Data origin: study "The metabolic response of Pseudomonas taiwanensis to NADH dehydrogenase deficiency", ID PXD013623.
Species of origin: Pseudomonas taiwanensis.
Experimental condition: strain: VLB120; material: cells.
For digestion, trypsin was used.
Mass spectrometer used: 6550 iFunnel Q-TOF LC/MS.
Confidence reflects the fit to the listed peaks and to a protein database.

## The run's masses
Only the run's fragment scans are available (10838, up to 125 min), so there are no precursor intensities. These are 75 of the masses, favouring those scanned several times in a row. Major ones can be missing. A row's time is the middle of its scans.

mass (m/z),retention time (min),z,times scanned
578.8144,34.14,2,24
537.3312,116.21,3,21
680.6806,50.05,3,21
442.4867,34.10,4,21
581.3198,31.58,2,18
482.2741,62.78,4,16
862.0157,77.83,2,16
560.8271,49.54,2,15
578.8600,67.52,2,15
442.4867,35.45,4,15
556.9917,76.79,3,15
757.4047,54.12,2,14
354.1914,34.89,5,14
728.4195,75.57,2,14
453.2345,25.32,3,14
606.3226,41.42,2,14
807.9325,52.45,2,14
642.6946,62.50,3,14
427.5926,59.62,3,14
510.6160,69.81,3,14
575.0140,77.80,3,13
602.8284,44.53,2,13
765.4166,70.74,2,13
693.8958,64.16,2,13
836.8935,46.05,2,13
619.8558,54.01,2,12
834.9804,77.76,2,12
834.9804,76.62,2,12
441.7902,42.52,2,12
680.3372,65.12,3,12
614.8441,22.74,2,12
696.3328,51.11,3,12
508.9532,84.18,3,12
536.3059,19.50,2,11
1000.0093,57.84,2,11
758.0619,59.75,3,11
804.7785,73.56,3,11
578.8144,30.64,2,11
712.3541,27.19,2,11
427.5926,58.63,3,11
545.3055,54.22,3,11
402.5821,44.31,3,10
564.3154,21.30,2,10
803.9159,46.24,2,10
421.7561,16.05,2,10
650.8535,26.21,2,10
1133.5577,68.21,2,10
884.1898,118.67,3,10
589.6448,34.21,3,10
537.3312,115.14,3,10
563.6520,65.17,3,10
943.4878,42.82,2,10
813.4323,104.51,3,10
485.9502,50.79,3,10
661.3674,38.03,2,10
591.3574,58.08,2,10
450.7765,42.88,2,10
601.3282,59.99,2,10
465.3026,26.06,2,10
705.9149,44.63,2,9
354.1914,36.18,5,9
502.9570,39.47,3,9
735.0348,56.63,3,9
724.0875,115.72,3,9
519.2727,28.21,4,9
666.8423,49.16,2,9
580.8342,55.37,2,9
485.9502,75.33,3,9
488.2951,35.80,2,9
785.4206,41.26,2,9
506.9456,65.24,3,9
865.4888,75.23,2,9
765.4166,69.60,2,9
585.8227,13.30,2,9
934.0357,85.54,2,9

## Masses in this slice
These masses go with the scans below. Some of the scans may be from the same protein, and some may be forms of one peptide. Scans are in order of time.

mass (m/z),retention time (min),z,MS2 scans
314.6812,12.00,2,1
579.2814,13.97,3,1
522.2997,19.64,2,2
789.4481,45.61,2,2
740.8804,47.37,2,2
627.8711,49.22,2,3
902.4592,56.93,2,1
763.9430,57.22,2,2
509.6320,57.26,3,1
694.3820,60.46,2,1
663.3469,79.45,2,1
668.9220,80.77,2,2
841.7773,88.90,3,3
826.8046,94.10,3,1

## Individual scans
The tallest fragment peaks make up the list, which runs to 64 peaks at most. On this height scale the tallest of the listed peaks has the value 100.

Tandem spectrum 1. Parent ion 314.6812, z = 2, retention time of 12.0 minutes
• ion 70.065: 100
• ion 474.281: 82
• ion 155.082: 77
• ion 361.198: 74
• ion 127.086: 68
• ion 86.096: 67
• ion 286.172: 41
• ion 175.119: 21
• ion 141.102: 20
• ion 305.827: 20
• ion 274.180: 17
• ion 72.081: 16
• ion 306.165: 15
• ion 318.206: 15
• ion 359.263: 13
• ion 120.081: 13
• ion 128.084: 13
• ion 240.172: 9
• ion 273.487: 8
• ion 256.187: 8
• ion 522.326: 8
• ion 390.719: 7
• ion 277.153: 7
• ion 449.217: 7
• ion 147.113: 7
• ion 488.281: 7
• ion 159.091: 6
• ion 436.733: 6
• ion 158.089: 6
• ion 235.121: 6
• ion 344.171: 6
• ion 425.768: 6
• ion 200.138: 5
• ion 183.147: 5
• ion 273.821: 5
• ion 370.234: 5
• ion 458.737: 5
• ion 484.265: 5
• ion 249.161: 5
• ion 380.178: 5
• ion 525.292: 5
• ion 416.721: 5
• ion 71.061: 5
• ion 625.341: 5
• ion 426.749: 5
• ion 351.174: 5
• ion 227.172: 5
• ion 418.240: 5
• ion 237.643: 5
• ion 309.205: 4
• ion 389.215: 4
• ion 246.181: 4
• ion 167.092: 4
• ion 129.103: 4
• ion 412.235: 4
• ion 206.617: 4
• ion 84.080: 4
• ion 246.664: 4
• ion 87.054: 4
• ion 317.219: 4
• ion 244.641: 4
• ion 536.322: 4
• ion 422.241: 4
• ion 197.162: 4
Best hit: unidentified

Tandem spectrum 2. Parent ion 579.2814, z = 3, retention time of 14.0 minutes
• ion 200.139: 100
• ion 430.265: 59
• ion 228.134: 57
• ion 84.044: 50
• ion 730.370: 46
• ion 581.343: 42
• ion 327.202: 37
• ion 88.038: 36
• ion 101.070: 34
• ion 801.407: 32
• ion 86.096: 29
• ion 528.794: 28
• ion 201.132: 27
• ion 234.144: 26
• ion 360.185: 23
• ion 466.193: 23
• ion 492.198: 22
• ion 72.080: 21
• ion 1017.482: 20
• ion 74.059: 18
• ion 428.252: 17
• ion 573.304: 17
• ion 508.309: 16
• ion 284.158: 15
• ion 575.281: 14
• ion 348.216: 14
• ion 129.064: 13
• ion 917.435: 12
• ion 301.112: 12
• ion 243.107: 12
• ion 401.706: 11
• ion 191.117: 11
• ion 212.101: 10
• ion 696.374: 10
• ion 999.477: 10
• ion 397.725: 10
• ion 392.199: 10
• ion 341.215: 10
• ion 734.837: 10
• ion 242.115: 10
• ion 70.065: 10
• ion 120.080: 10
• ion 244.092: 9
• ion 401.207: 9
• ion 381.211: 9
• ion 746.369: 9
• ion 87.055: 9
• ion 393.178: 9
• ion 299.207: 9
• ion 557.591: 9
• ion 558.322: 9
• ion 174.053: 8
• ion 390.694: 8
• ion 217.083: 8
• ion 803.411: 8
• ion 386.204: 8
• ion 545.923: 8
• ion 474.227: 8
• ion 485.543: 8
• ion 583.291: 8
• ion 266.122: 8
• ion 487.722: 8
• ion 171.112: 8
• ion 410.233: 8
Best hit: unidentified

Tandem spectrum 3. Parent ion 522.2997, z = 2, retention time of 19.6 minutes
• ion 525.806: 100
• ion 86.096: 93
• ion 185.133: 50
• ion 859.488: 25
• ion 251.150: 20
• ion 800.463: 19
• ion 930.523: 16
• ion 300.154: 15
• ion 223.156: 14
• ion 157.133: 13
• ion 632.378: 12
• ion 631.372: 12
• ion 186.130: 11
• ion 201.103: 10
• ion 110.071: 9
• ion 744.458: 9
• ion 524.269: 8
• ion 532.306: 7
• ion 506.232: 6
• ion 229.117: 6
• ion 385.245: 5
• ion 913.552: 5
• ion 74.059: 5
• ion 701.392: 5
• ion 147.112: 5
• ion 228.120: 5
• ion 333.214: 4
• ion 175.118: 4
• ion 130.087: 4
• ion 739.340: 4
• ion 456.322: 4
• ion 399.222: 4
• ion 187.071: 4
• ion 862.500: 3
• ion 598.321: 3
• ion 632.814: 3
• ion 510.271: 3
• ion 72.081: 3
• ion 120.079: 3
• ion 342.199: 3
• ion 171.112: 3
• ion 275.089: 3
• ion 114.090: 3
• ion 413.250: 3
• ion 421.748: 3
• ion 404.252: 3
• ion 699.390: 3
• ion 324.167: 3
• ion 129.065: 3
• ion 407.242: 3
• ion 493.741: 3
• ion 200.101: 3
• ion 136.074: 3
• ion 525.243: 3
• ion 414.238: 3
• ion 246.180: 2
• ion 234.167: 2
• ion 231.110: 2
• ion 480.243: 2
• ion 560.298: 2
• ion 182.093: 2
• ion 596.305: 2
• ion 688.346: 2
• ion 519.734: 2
Best hit: IADLVQASVK (very likely, 90%)
Peak assignments:
| m/z | ion |
|---|---|
| 72.081 | Imm-V |
| 86.096 | Imm-L/I |
| 130.087 | y(1)-NH3 |
| 147.112 | y(1) |
| 157.133 | a(2) |
| 246.180 | y(2) |
| 300.154 | b(3) |
| 333.214 | y(3) |
| 399.222 | int. ADLV |
| 404.252 | y(4) |
| 532.306 | y(5) |
| 631.372 | y(6) |
| 744.458 | y(7) |
| 859.488 | y(8) |
| 930.523 | y(9) |

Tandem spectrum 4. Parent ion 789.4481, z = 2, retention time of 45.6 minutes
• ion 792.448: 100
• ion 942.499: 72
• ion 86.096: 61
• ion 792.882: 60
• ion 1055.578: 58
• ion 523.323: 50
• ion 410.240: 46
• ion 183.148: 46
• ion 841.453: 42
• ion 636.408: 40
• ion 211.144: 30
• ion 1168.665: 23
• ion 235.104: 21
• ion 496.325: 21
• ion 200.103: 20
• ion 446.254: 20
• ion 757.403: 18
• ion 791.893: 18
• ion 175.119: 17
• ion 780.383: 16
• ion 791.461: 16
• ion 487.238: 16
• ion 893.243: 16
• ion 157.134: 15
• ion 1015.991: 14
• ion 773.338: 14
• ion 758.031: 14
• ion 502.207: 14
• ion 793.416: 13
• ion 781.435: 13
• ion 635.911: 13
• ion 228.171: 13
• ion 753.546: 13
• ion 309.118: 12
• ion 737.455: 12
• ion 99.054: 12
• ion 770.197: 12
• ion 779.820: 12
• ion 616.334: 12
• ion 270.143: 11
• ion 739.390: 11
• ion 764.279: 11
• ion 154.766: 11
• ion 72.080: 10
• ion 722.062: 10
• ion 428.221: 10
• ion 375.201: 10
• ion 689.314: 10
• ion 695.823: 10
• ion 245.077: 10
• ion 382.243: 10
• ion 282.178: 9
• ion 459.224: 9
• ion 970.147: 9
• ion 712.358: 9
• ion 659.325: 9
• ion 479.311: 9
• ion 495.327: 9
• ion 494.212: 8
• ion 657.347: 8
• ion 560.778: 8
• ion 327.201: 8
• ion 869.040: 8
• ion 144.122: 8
Best hit: PLAQLITPQQLAER (near certain, 99%)
Peak assignments:
| m/z | ion |
|---|---|
| 86.096 | Imm-L/I |
| 175.119 | y(1) |
| 183.148 | a(2) |
| 200.103 | int. AQ |
| 211.144 | b(2) |
| 282.178 | b(3) |
| 375.201 | y(3) |
| 382.243 | a(4) |
| 410.240 | b(4) |
| 495.327 | a(5) |
| 523.323 | b(5) |
| 616.334 | y(5) |
| 636.408 | b(6) |
| 737.455 | b(7) |
| 841.453 | y(7) |
| 942.499 | y(8) |
| 1055.578 | y(9) |
| 1168.665 | y(10) |

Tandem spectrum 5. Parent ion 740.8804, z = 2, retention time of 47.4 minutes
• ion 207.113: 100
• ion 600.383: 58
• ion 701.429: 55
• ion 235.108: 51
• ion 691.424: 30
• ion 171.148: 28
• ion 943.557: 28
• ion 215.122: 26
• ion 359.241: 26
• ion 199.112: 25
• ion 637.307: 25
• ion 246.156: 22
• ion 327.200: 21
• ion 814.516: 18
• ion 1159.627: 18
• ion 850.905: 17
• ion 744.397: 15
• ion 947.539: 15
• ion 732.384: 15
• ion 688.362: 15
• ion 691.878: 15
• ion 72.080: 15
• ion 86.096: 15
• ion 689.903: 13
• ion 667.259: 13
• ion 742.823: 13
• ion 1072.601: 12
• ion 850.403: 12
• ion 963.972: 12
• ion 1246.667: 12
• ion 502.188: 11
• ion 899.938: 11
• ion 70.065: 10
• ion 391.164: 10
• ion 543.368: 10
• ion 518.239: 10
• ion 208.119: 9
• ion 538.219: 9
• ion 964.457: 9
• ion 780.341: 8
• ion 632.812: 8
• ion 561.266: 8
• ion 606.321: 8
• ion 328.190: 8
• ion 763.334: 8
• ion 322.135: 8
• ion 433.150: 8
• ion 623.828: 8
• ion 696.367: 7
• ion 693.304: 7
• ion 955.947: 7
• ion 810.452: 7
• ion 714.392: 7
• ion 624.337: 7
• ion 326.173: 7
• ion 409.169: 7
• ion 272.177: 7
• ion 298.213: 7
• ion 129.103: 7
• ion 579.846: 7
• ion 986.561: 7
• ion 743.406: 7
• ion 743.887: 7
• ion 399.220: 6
Best hit: SFSSEELTGALLAR (near certain, 99%)
Peak assignments:
| m/z | ion |
|---|---|
| 86.096 | Imm-L/I |
| 207.113 | a(2) |
| 235.108 | b(2) |
| 246.156 | y(2) |
| 298.213 | int. ALL |
| 322.135 | b(3) |
| 359.241 | y(3) |
| 391.164 | b(4)-H2O |
| 409.169 | b(4) |
| 538.219 | b(5) |
| 543.368 | y(5) |
| 600.383 | y(6) |
| 623.828 | y(12)^2+ |
| 667.259 | b(6) |
| 688.362 | y(13)-H2O^2+ |
| 701.429 | y(7) |
| 732.384 | precursor-NH3^2+ |
| 780.341 | b(7) |
| 814.516 | y(8) |
| 943.557 | y(9) |
| 1072.601 | y(10) |
| 1159.627 | y(11) |
| 1246.667 | y(12) |

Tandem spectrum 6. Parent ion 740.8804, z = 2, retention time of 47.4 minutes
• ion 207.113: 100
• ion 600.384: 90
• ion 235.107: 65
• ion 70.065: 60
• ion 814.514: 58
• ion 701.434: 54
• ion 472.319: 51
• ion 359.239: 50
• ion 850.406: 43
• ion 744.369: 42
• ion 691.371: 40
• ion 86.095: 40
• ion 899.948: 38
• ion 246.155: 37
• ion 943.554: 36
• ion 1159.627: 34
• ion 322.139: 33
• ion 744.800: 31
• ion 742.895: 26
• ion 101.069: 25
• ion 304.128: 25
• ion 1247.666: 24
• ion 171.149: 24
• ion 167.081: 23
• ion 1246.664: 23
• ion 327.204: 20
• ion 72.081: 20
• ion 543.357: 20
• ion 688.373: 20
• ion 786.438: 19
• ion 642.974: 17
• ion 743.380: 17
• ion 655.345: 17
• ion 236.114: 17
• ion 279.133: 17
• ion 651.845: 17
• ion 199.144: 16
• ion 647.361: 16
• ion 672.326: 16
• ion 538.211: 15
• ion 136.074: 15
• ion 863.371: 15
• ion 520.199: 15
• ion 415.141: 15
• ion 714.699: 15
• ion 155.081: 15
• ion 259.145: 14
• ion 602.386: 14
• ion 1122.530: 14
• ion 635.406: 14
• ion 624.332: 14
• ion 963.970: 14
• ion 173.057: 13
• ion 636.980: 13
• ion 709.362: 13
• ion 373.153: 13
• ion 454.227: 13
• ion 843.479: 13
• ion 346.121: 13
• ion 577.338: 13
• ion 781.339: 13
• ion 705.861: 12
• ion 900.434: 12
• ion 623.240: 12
The same precursor as scan 5 and at about the same time. Recurring here: that scan's y(3), y(5), y(6), y(7), y(8), y(9), y(11) and y(12).
Best hit: SFSSEELTGALLAR (near certain, 99%)
Peak assignments:
| m/z | ion |
|---|---|
| 86.095 | Imm-L/I |
| 207.113 | a(2) |
| 235.107 | b(2) |
| 246.155 | y(2) |
| 304.128 | b(3)-H2O |
| 322.139 | b(3) |
| 346.121 | int. SEE |
| 359.239 | y(3) |
| 472.319 | y(4) |
| 520.199 | b(5)-H2O |
| 538.211 | b(5) |
| 543.357 | y(5) |
| 600.384 | y(6) |
| 701.434 | y(7) |
| 814.514 | y(8) |
| 863.371 | b(8)-H2O |
| 943.554 | y(9) |
| 1122.530 | b(11) |
| 1159.627 | y(11) |
| 1246.664 | y(12) |
| 1247.666 | y(12) isotope |

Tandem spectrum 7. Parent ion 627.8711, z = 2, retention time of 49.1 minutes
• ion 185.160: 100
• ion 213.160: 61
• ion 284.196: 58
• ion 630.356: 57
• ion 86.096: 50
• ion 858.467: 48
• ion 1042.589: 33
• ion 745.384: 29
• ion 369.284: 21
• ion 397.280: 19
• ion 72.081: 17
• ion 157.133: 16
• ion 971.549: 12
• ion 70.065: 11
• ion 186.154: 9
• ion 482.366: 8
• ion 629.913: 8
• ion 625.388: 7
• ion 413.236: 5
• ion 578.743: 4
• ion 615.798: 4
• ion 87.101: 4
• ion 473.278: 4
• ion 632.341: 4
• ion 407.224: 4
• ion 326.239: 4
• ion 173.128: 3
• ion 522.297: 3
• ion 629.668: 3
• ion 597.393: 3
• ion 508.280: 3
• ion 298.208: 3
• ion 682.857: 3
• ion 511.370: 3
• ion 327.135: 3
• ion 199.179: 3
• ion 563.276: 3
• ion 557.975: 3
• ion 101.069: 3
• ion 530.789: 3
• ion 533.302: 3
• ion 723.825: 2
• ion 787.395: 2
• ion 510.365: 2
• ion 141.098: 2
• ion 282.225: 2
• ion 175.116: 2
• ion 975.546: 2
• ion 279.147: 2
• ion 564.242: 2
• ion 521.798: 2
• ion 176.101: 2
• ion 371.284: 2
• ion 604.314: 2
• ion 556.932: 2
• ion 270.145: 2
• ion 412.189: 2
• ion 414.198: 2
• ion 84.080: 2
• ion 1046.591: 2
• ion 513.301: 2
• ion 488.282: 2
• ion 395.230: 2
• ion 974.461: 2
Best hit: no confident match

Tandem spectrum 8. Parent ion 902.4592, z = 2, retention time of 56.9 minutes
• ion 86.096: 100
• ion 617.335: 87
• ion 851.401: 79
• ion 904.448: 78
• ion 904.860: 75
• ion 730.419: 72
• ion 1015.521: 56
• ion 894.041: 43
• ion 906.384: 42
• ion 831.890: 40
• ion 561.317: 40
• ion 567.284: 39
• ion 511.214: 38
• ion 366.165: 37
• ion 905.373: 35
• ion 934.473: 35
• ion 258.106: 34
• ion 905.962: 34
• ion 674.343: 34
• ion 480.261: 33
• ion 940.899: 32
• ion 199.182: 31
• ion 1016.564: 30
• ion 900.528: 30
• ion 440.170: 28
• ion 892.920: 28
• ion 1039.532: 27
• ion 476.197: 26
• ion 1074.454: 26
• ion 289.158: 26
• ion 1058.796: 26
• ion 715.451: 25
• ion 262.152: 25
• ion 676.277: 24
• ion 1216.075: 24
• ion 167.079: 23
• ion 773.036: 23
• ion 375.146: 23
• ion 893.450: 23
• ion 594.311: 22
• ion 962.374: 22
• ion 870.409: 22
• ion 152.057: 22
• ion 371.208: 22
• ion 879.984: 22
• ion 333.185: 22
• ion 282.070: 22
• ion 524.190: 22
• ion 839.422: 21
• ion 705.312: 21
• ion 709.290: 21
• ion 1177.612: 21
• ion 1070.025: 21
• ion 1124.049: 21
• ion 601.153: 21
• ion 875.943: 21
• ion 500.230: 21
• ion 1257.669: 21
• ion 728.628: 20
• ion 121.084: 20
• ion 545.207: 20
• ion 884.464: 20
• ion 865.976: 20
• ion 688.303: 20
Best hit: TADSTAEIDGLLGNLASR (near certain, 99%)
Peak assignments:
| m/z | ion |
|---|---|
| 86.096 | Imm-L/I |
| 262.152 | y(2) |
| 333.185 | y(3) |
| 375.146 | b(4) |
| 476.197 | b(5) |
| 617.335 | y(6) |
| 676.277 | b(7) |
| 730.419 | y(7) |
| 893.450 | precursor-H2O^2+ |
| 900.528 | y(9) |
| 1257.669 | y(12) |

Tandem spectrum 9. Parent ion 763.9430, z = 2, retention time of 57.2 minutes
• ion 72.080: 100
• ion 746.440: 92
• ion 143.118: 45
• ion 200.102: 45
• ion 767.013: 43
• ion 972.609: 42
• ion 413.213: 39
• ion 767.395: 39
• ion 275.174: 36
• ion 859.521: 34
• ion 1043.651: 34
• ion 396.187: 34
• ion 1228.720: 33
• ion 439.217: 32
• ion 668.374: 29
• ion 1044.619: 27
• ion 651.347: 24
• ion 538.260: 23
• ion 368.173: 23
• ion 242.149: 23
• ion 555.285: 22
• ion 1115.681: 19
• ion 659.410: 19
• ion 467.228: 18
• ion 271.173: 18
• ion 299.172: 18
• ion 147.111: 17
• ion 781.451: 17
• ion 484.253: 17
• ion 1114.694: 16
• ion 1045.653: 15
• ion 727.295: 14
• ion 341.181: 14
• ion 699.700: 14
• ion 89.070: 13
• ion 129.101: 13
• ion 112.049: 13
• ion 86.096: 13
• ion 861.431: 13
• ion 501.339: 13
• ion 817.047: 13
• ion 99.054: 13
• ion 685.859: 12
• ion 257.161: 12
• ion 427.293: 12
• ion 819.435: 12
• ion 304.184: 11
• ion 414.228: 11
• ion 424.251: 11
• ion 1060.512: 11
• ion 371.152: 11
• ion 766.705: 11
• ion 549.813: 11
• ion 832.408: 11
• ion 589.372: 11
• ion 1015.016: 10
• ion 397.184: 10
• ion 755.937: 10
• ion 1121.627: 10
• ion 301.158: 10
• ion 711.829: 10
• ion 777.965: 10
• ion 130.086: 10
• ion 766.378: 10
Best hit: AGAVNAALLSASILGAK (near certain, 99%)
Peak assignments:
| m/z | ion |
|---|---|
| 72.080 | Imm-V |
| 86.096 | Imm-L/I |
| 129.101 | y(1)-H2O |
| 130.086 | y(1)-NH3 |
| 147.111 | y(1) |
| 200.102 | b(3) |
| 242.149 | int. LGA |
| 257.161 | y(3)-H2O |
| 275.174 | y(3) |
| 299.172 | b(4) |
| 396.187 | b(5)-NH3 |
| 413.213 | b(5) |
| 467.228 | b(6)-NH3 |
| 484.253 | b(6) |
| 501.339 | y(5) |
| 538.260 | b(7)-NH3 |
| 555.285 | b(7) |
| 651.347 | b(8)-NH3 |
| 659.410 | y(7) |
| 668.374 | b(8) |
| 746.440 | y(8) |
| 781.451 | b(9) |
| 859.521 | y(9) |
| 972.609 | y(10) |
| 1043.651 | y(11) |
| 1114.694 | y(12) |
| 1121.627 | b(13)-H2O |
| 1228.720 | y(13) |

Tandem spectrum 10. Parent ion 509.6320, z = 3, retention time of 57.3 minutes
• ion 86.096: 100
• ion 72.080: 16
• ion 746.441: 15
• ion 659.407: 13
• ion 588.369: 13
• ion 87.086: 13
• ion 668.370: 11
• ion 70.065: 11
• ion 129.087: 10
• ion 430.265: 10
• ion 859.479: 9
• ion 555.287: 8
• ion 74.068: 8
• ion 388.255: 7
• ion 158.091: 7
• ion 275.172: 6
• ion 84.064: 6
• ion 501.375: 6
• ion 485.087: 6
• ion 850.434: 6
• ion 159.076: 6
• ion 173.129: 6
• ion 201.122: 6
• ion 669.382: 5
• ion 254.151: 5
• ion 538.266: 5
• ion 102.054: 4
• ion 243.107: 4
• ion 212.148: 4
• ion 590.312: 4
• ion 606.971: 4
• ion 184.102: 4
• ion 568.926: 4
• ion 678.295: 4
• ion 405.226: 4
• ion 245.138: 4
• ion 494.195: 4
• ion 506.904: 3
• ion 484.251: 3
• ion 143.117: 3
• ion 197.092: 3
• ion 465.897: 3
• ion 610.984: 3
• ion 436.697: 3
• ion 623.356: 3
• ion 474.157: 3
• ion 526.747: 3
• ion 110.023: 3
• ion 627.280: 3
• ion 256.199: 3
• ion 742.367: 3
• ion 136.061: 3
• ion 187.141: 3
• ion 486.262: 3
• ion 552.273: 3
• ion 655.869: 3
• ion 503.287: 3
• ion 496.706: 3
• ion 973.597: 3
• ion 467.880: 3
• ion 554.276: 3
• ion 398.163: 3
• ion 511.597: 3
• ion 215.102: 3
The same neutral mass as scan 9, in a different charge state and at about the same time. Recurring here: scan 9's b(6), b(7), b(8), y(3), y(7) and y(8).
Best hit: AGAVNAALLSASILGAK (near certain, 99%)
Peak assignments:
| m/z | ion |
|---|---|
| 72.080 | Imm-V |
| 86.096 | Imm-L/I |
| 159.076 | int. SA |
| 201.122 | y(2)-NH3 |
| 275.172 | y(3) |
| 388.255 | y(4) |
| 430.265 | y(9)^2+ |
| 484.251 | b(6) |
| 538.266 | b(7)-NH3 |
| 555.287 | b(7) |
| 588.369 | y(6) |
| 659.407 | y(7) |
| 668.370 | b(8) |
| 746.441 | y(8) |

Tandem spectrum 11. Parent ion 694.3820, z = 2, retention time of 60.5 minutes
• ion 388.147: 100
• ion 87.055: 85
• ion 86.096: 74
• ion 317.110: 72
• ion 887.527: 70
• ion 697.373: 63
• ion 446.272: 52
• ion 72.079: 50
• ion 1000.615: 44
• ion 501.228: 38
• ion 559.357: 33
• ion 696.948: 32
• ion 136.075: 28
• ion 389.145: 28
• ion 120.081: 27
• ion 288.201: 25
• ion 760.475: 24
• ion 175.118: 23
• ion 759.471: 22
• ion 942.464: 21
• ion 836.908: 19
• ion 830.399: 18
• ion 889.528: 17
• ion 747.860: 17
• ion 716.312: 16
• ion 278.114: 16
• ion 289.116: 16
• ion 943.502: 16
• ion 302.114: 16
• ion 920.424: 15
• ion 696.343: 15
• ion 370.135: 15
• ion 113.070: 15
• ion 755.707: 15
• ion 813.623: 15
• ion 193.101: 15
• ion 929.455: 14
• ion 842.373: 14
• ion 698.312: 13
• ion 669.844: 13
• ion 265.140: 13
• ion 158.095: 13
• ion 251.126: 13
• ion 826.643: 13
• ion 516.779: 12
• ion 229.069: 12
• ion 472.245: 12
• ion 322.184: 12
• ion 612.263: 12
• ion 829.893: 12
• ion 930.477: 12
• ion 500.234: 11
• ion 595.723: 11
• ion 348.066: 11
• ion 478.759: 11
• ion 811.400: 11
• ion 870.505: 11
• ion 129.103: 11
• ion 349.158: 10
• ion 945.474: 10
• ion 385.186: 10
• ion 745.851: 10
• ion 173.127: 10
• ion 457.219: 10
Best hit: DSNAIQSILGTIR (very likely, 90%)
Peak assignments:
| m/z | ion |
|---|---|
| 86.096 | Imm-L/I |
| 87.055 | Imm-N |
| 158.095 | y(1)-NH3 |
| 175.118 | y(1) |
| 288.201 | y(2) |
| 289.116 | a(3) |
| 317.110 | b(3) |
| 370.135 | b(4)-H2O |
| 388.147 | b(4) |
| 446.272 | y(4) |
| 501.228 | b(5) |
| 559.357 | y(5) |
| 612.263 | b(6)-NH3 |
| 698.312 | b(7)-H2O |
| 716.312 | b(7) |
| 759.471 | y(7) |
| 811.400 | b(8)-H2O |
| 870.505 | y(8)-NH3 |
| 887.527 | y(8) |
| 1000.615 | y(9) |

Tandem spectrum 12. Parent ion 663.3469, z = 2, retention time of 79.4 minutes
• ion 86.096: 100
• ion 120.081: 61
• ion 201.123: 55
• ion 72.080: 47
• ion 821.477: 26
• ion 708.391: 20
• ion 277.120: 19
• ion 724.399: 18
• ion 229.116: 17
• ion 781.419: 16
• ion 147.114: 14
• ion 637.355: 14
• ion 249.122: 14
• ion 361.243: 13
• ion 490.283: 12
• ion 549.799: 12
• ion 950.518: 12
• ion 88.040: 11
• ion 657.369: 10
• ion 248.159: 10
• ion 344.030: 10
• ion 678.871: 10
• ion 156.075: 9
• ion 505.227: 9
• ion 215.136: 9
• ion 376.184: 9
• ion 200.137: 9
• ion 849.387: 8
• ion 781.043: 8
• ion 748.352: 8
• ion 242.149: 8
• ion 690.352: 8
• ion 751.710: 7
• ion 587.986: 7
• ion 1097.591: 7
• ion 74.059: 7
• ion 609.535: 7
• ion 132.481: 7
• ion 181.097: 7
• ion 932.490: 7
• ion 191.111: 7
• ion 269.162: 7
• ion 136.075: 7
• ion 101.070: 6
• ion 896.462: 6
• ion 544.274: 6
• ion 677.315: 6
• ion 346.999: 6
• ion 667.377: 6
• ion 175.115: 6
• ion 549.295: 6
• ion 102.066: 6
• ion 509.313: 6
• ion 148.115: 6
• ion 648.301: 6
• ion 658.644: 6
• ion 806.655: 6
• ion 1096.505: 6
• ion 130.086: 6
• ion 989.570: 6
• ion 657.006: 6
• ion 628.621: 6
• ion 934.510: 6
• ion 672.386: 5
Best hit: DLFELAFEITK (near certain, 99%)
Peak assignments:
| m/z | ion |
|---|---|
| 74.059 | Imm-T |
| 86.096 | Imm-L/I |
| 88.040 | a(1) |
| 120.081 | Imm-F |
| 130.086 | y(1)-NH3 |
| 147.114 | y(1) |
| 201.123 | a(2) |
| 215.136 | int. IT |
| 229.116 | b(2) |
| 248.159 | y(2) |
| 249.122 | int. FE-CO |
| 277.120 | int. FE |
| 361.243 | y(3) |
| 376.184 | b(3) |
| 490.283 | y(4) |
| 505.227 | b(4) |
| 549.295 | y(9)^2+ |
| 637.355 | y(5) |
| 708.391 | y(6) |
| 821.477 | y(7) |
| 950.518 | y(8) |
| 1097.591 | y(9) |

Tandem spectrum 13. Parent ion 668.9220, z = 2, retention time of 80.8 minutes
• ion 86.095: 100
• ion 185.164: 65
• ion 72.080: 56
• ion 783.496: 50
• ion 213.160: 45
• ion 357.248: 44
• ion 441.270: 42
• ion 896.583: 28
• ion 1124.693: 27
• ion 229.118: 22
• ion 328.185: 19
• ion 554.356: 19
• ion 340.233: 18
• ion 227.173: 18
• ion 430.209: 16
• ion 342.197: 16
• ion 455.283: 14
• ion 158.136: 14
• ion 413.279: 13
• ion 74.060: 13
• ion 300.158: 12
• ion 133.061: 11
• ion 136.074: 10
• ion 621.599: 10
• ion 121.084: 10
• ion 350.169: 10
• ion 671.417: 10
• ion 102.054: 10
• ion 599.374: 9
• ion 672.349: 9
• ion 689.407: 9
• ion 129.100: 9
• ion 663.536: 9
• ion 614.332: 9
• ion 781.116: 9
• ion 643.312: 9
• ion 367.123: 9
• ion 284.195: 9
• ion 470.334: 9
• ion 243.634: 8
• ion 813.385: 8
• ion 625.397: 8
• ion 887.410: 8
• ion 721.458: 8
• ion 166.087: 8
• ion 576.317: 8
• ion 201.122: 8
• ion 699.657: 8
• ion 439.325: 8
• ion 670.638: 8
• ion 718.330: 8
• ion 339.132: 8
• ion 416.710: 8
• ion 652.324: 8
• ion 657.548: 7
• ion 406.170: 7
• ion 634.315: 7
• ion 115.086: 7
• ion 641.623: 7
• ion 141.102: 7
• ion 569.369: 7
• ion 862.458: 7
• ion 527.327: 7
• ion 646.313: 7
Best hit: VLDLLLAELPLK (near certain, 99%)
Peak assignments:
| m/z | ion |
|---|---|
| 72.080 | Imm-V |
| 86.095 | Imm-L/I |
| 102.054 | Imm-E |
| 129.100 | y(1)-H2O |
| 185.164 | a(2) |
| 201.122 | int. LD-CO |
| 213.160 | b(2) |
| 227.173 | int. LL |
| 229.118 | int. LD |
| 328.185 | b(3) |
| 357.248 | y(3) |
| 441.270 | b(4) |
| 455.283 | int. LDLL |
| 470.334 | y(4) |
| 554.356 | b(5) |
| 599.374 | y(5) |
| 783.496 | y(7) |
| 896.583 | y(8) |
| 1124.693 | y(10) |

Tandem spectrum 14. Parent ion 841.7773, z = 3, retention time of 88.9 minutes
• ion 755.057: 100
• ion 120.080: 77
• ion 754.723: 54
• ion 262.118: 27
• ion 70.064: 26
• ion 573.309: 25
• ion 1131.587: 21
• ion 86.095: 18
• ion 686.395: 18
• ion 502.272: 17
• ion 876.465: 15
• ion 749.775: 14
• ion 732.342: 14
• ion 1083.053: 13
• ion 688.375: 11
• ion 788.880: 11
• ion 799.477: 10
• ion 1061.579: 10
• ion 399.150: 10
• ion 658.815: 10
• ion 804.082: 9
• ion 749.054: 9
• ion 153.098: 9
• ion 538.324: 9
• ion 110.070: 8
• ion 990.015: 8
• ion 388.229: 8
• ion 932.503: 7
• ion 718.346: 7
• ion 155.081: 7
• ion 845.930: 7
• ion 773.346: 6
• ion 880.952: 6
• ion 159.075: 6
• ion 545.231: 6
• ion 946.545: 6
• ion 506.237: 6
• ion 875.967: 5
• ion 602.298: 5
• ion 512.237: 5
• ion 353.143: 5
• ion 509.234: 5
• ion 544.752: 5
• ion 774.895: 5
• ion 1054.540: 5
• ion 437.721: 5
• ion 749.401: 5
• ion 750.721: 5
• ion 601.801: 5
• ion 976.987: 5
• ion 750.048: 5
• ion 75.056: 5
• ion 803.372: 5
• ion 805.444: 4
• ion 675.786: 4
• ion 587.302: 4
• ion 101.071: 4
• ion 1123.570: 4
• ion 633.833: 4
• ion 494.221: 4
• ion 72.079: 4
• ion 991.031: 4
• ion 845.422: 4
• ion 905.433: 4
Best hit: none found

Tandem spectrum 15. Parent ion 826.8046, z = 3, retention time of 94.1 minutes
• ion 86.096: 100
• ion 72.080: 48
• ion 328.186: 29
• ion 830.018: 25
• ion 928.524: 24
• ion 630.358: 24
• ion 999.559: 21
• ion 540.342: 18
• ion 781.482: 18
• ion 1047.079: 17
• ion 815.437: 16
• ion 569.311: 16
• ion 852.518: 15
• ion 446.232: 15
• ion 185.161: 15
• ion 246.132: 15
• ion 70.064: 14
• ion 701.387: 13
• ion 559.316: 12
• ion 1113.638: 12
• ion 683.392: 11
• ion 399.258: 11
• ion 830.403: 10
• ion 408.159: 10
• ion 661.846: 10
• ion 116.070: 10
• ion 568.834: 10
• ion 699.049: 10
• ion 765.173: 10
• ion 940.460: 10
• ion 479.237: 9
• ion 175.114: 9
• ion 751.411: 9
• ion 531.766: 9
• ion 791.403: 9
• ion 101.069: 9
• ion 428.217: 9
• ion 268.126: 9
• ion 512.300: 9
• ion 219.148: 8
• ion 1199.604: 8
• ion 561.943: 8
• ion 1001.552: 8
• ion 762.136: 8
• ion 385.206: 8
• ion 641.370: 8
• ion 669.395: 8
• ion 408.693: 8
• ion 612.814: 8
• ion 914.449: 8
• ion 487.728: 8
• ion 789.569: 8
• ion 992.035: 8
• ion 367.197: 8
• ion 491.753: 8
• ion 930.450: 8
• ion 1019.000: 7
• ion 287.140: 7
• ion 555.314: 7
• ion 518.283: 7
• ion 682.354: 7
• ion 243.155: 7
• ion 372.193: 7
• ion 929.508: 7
Best hit: VLDVIGAIAGQTNLLALNAAIEAAR with an M+1 precursor (very likely, 90%)
Peak assignments:
| m/z | ion |
|---|---|
| 72.080 | Imm-V |
| 86.096 | Imm-L/I |
| 328.186 | b(3) |
| 385.206 | int. DVIG |
| 446.232 | y(4) |
| 540.342 | b(5) |
| 559.316 | y(5) |
| 630.358 | y(6) |
| 683.392 | y(7)-H2O |
| 701.387 | y(7) |
| 781.482 | b(8) |
| 815.437 | y(8) |
| 852.518 | b(9) |
| 928.524 | y(9) |
| 999.559 | y(10) |

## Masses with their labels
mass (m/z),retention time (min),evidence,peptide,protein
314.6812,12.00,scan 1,unlabelled,-
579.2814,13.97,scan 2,unlabelled,-
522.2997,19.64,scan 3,IADLVQASVK,gatA
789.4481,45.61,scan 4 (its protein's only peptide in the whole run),PLAQLITPQQLAER,Sulfurtransferase (A0ABR6VDS4) (rests on one peptide)
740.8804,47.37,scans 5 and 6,SFSSEELTGALLAR,gatA
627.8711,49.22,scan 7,unlabelled,-
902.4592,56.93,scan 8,TADSTAEIDGLLGNLASR,Methyl-accepting chemotaxis protein (A0A7L9GHT0)
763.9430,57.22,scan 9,AGAVNAALLSASILGAK,purE
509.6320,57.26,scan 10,AGAVNAALLSASILGAK,purE
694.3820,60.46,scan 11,DSNAIQSILGTIR,Methyl-accepting chemotaxis protein (A0A7L9GHT0)
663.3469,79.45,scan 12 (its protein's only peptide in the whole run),DLFELAFEITK,Chromosome partitioning protein ParA (A0ABR6V7J4) (rests on one peptide)
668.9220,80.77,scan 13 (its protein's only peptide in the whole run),VLDLLLAELPLK,rsmI (rests on one peptide)
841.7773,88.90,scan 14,unlabelled,-
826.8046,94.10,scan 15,VLDVIGAIAGQTNLLALNAAIEAAR with an M+1 precursor,a variant or close relative of Methyl-accepting chemotaxis protein (A0A7L9GHT0)

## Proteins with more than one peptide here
- Scans 3, 5 and 6: 2 peptides of Glutamyl-tRNA(Gln) amidotransferase subunit A (gatA, A0ABR6V4J4). These scans cover residues 17-30 and 273-282 of its 483 residues.
- Scans 8, 11 and 15: 3 peptides of Methyl-accepting chemotaxis protein (ICN73_03540, A0A7L9GHT0) or of its close relatives.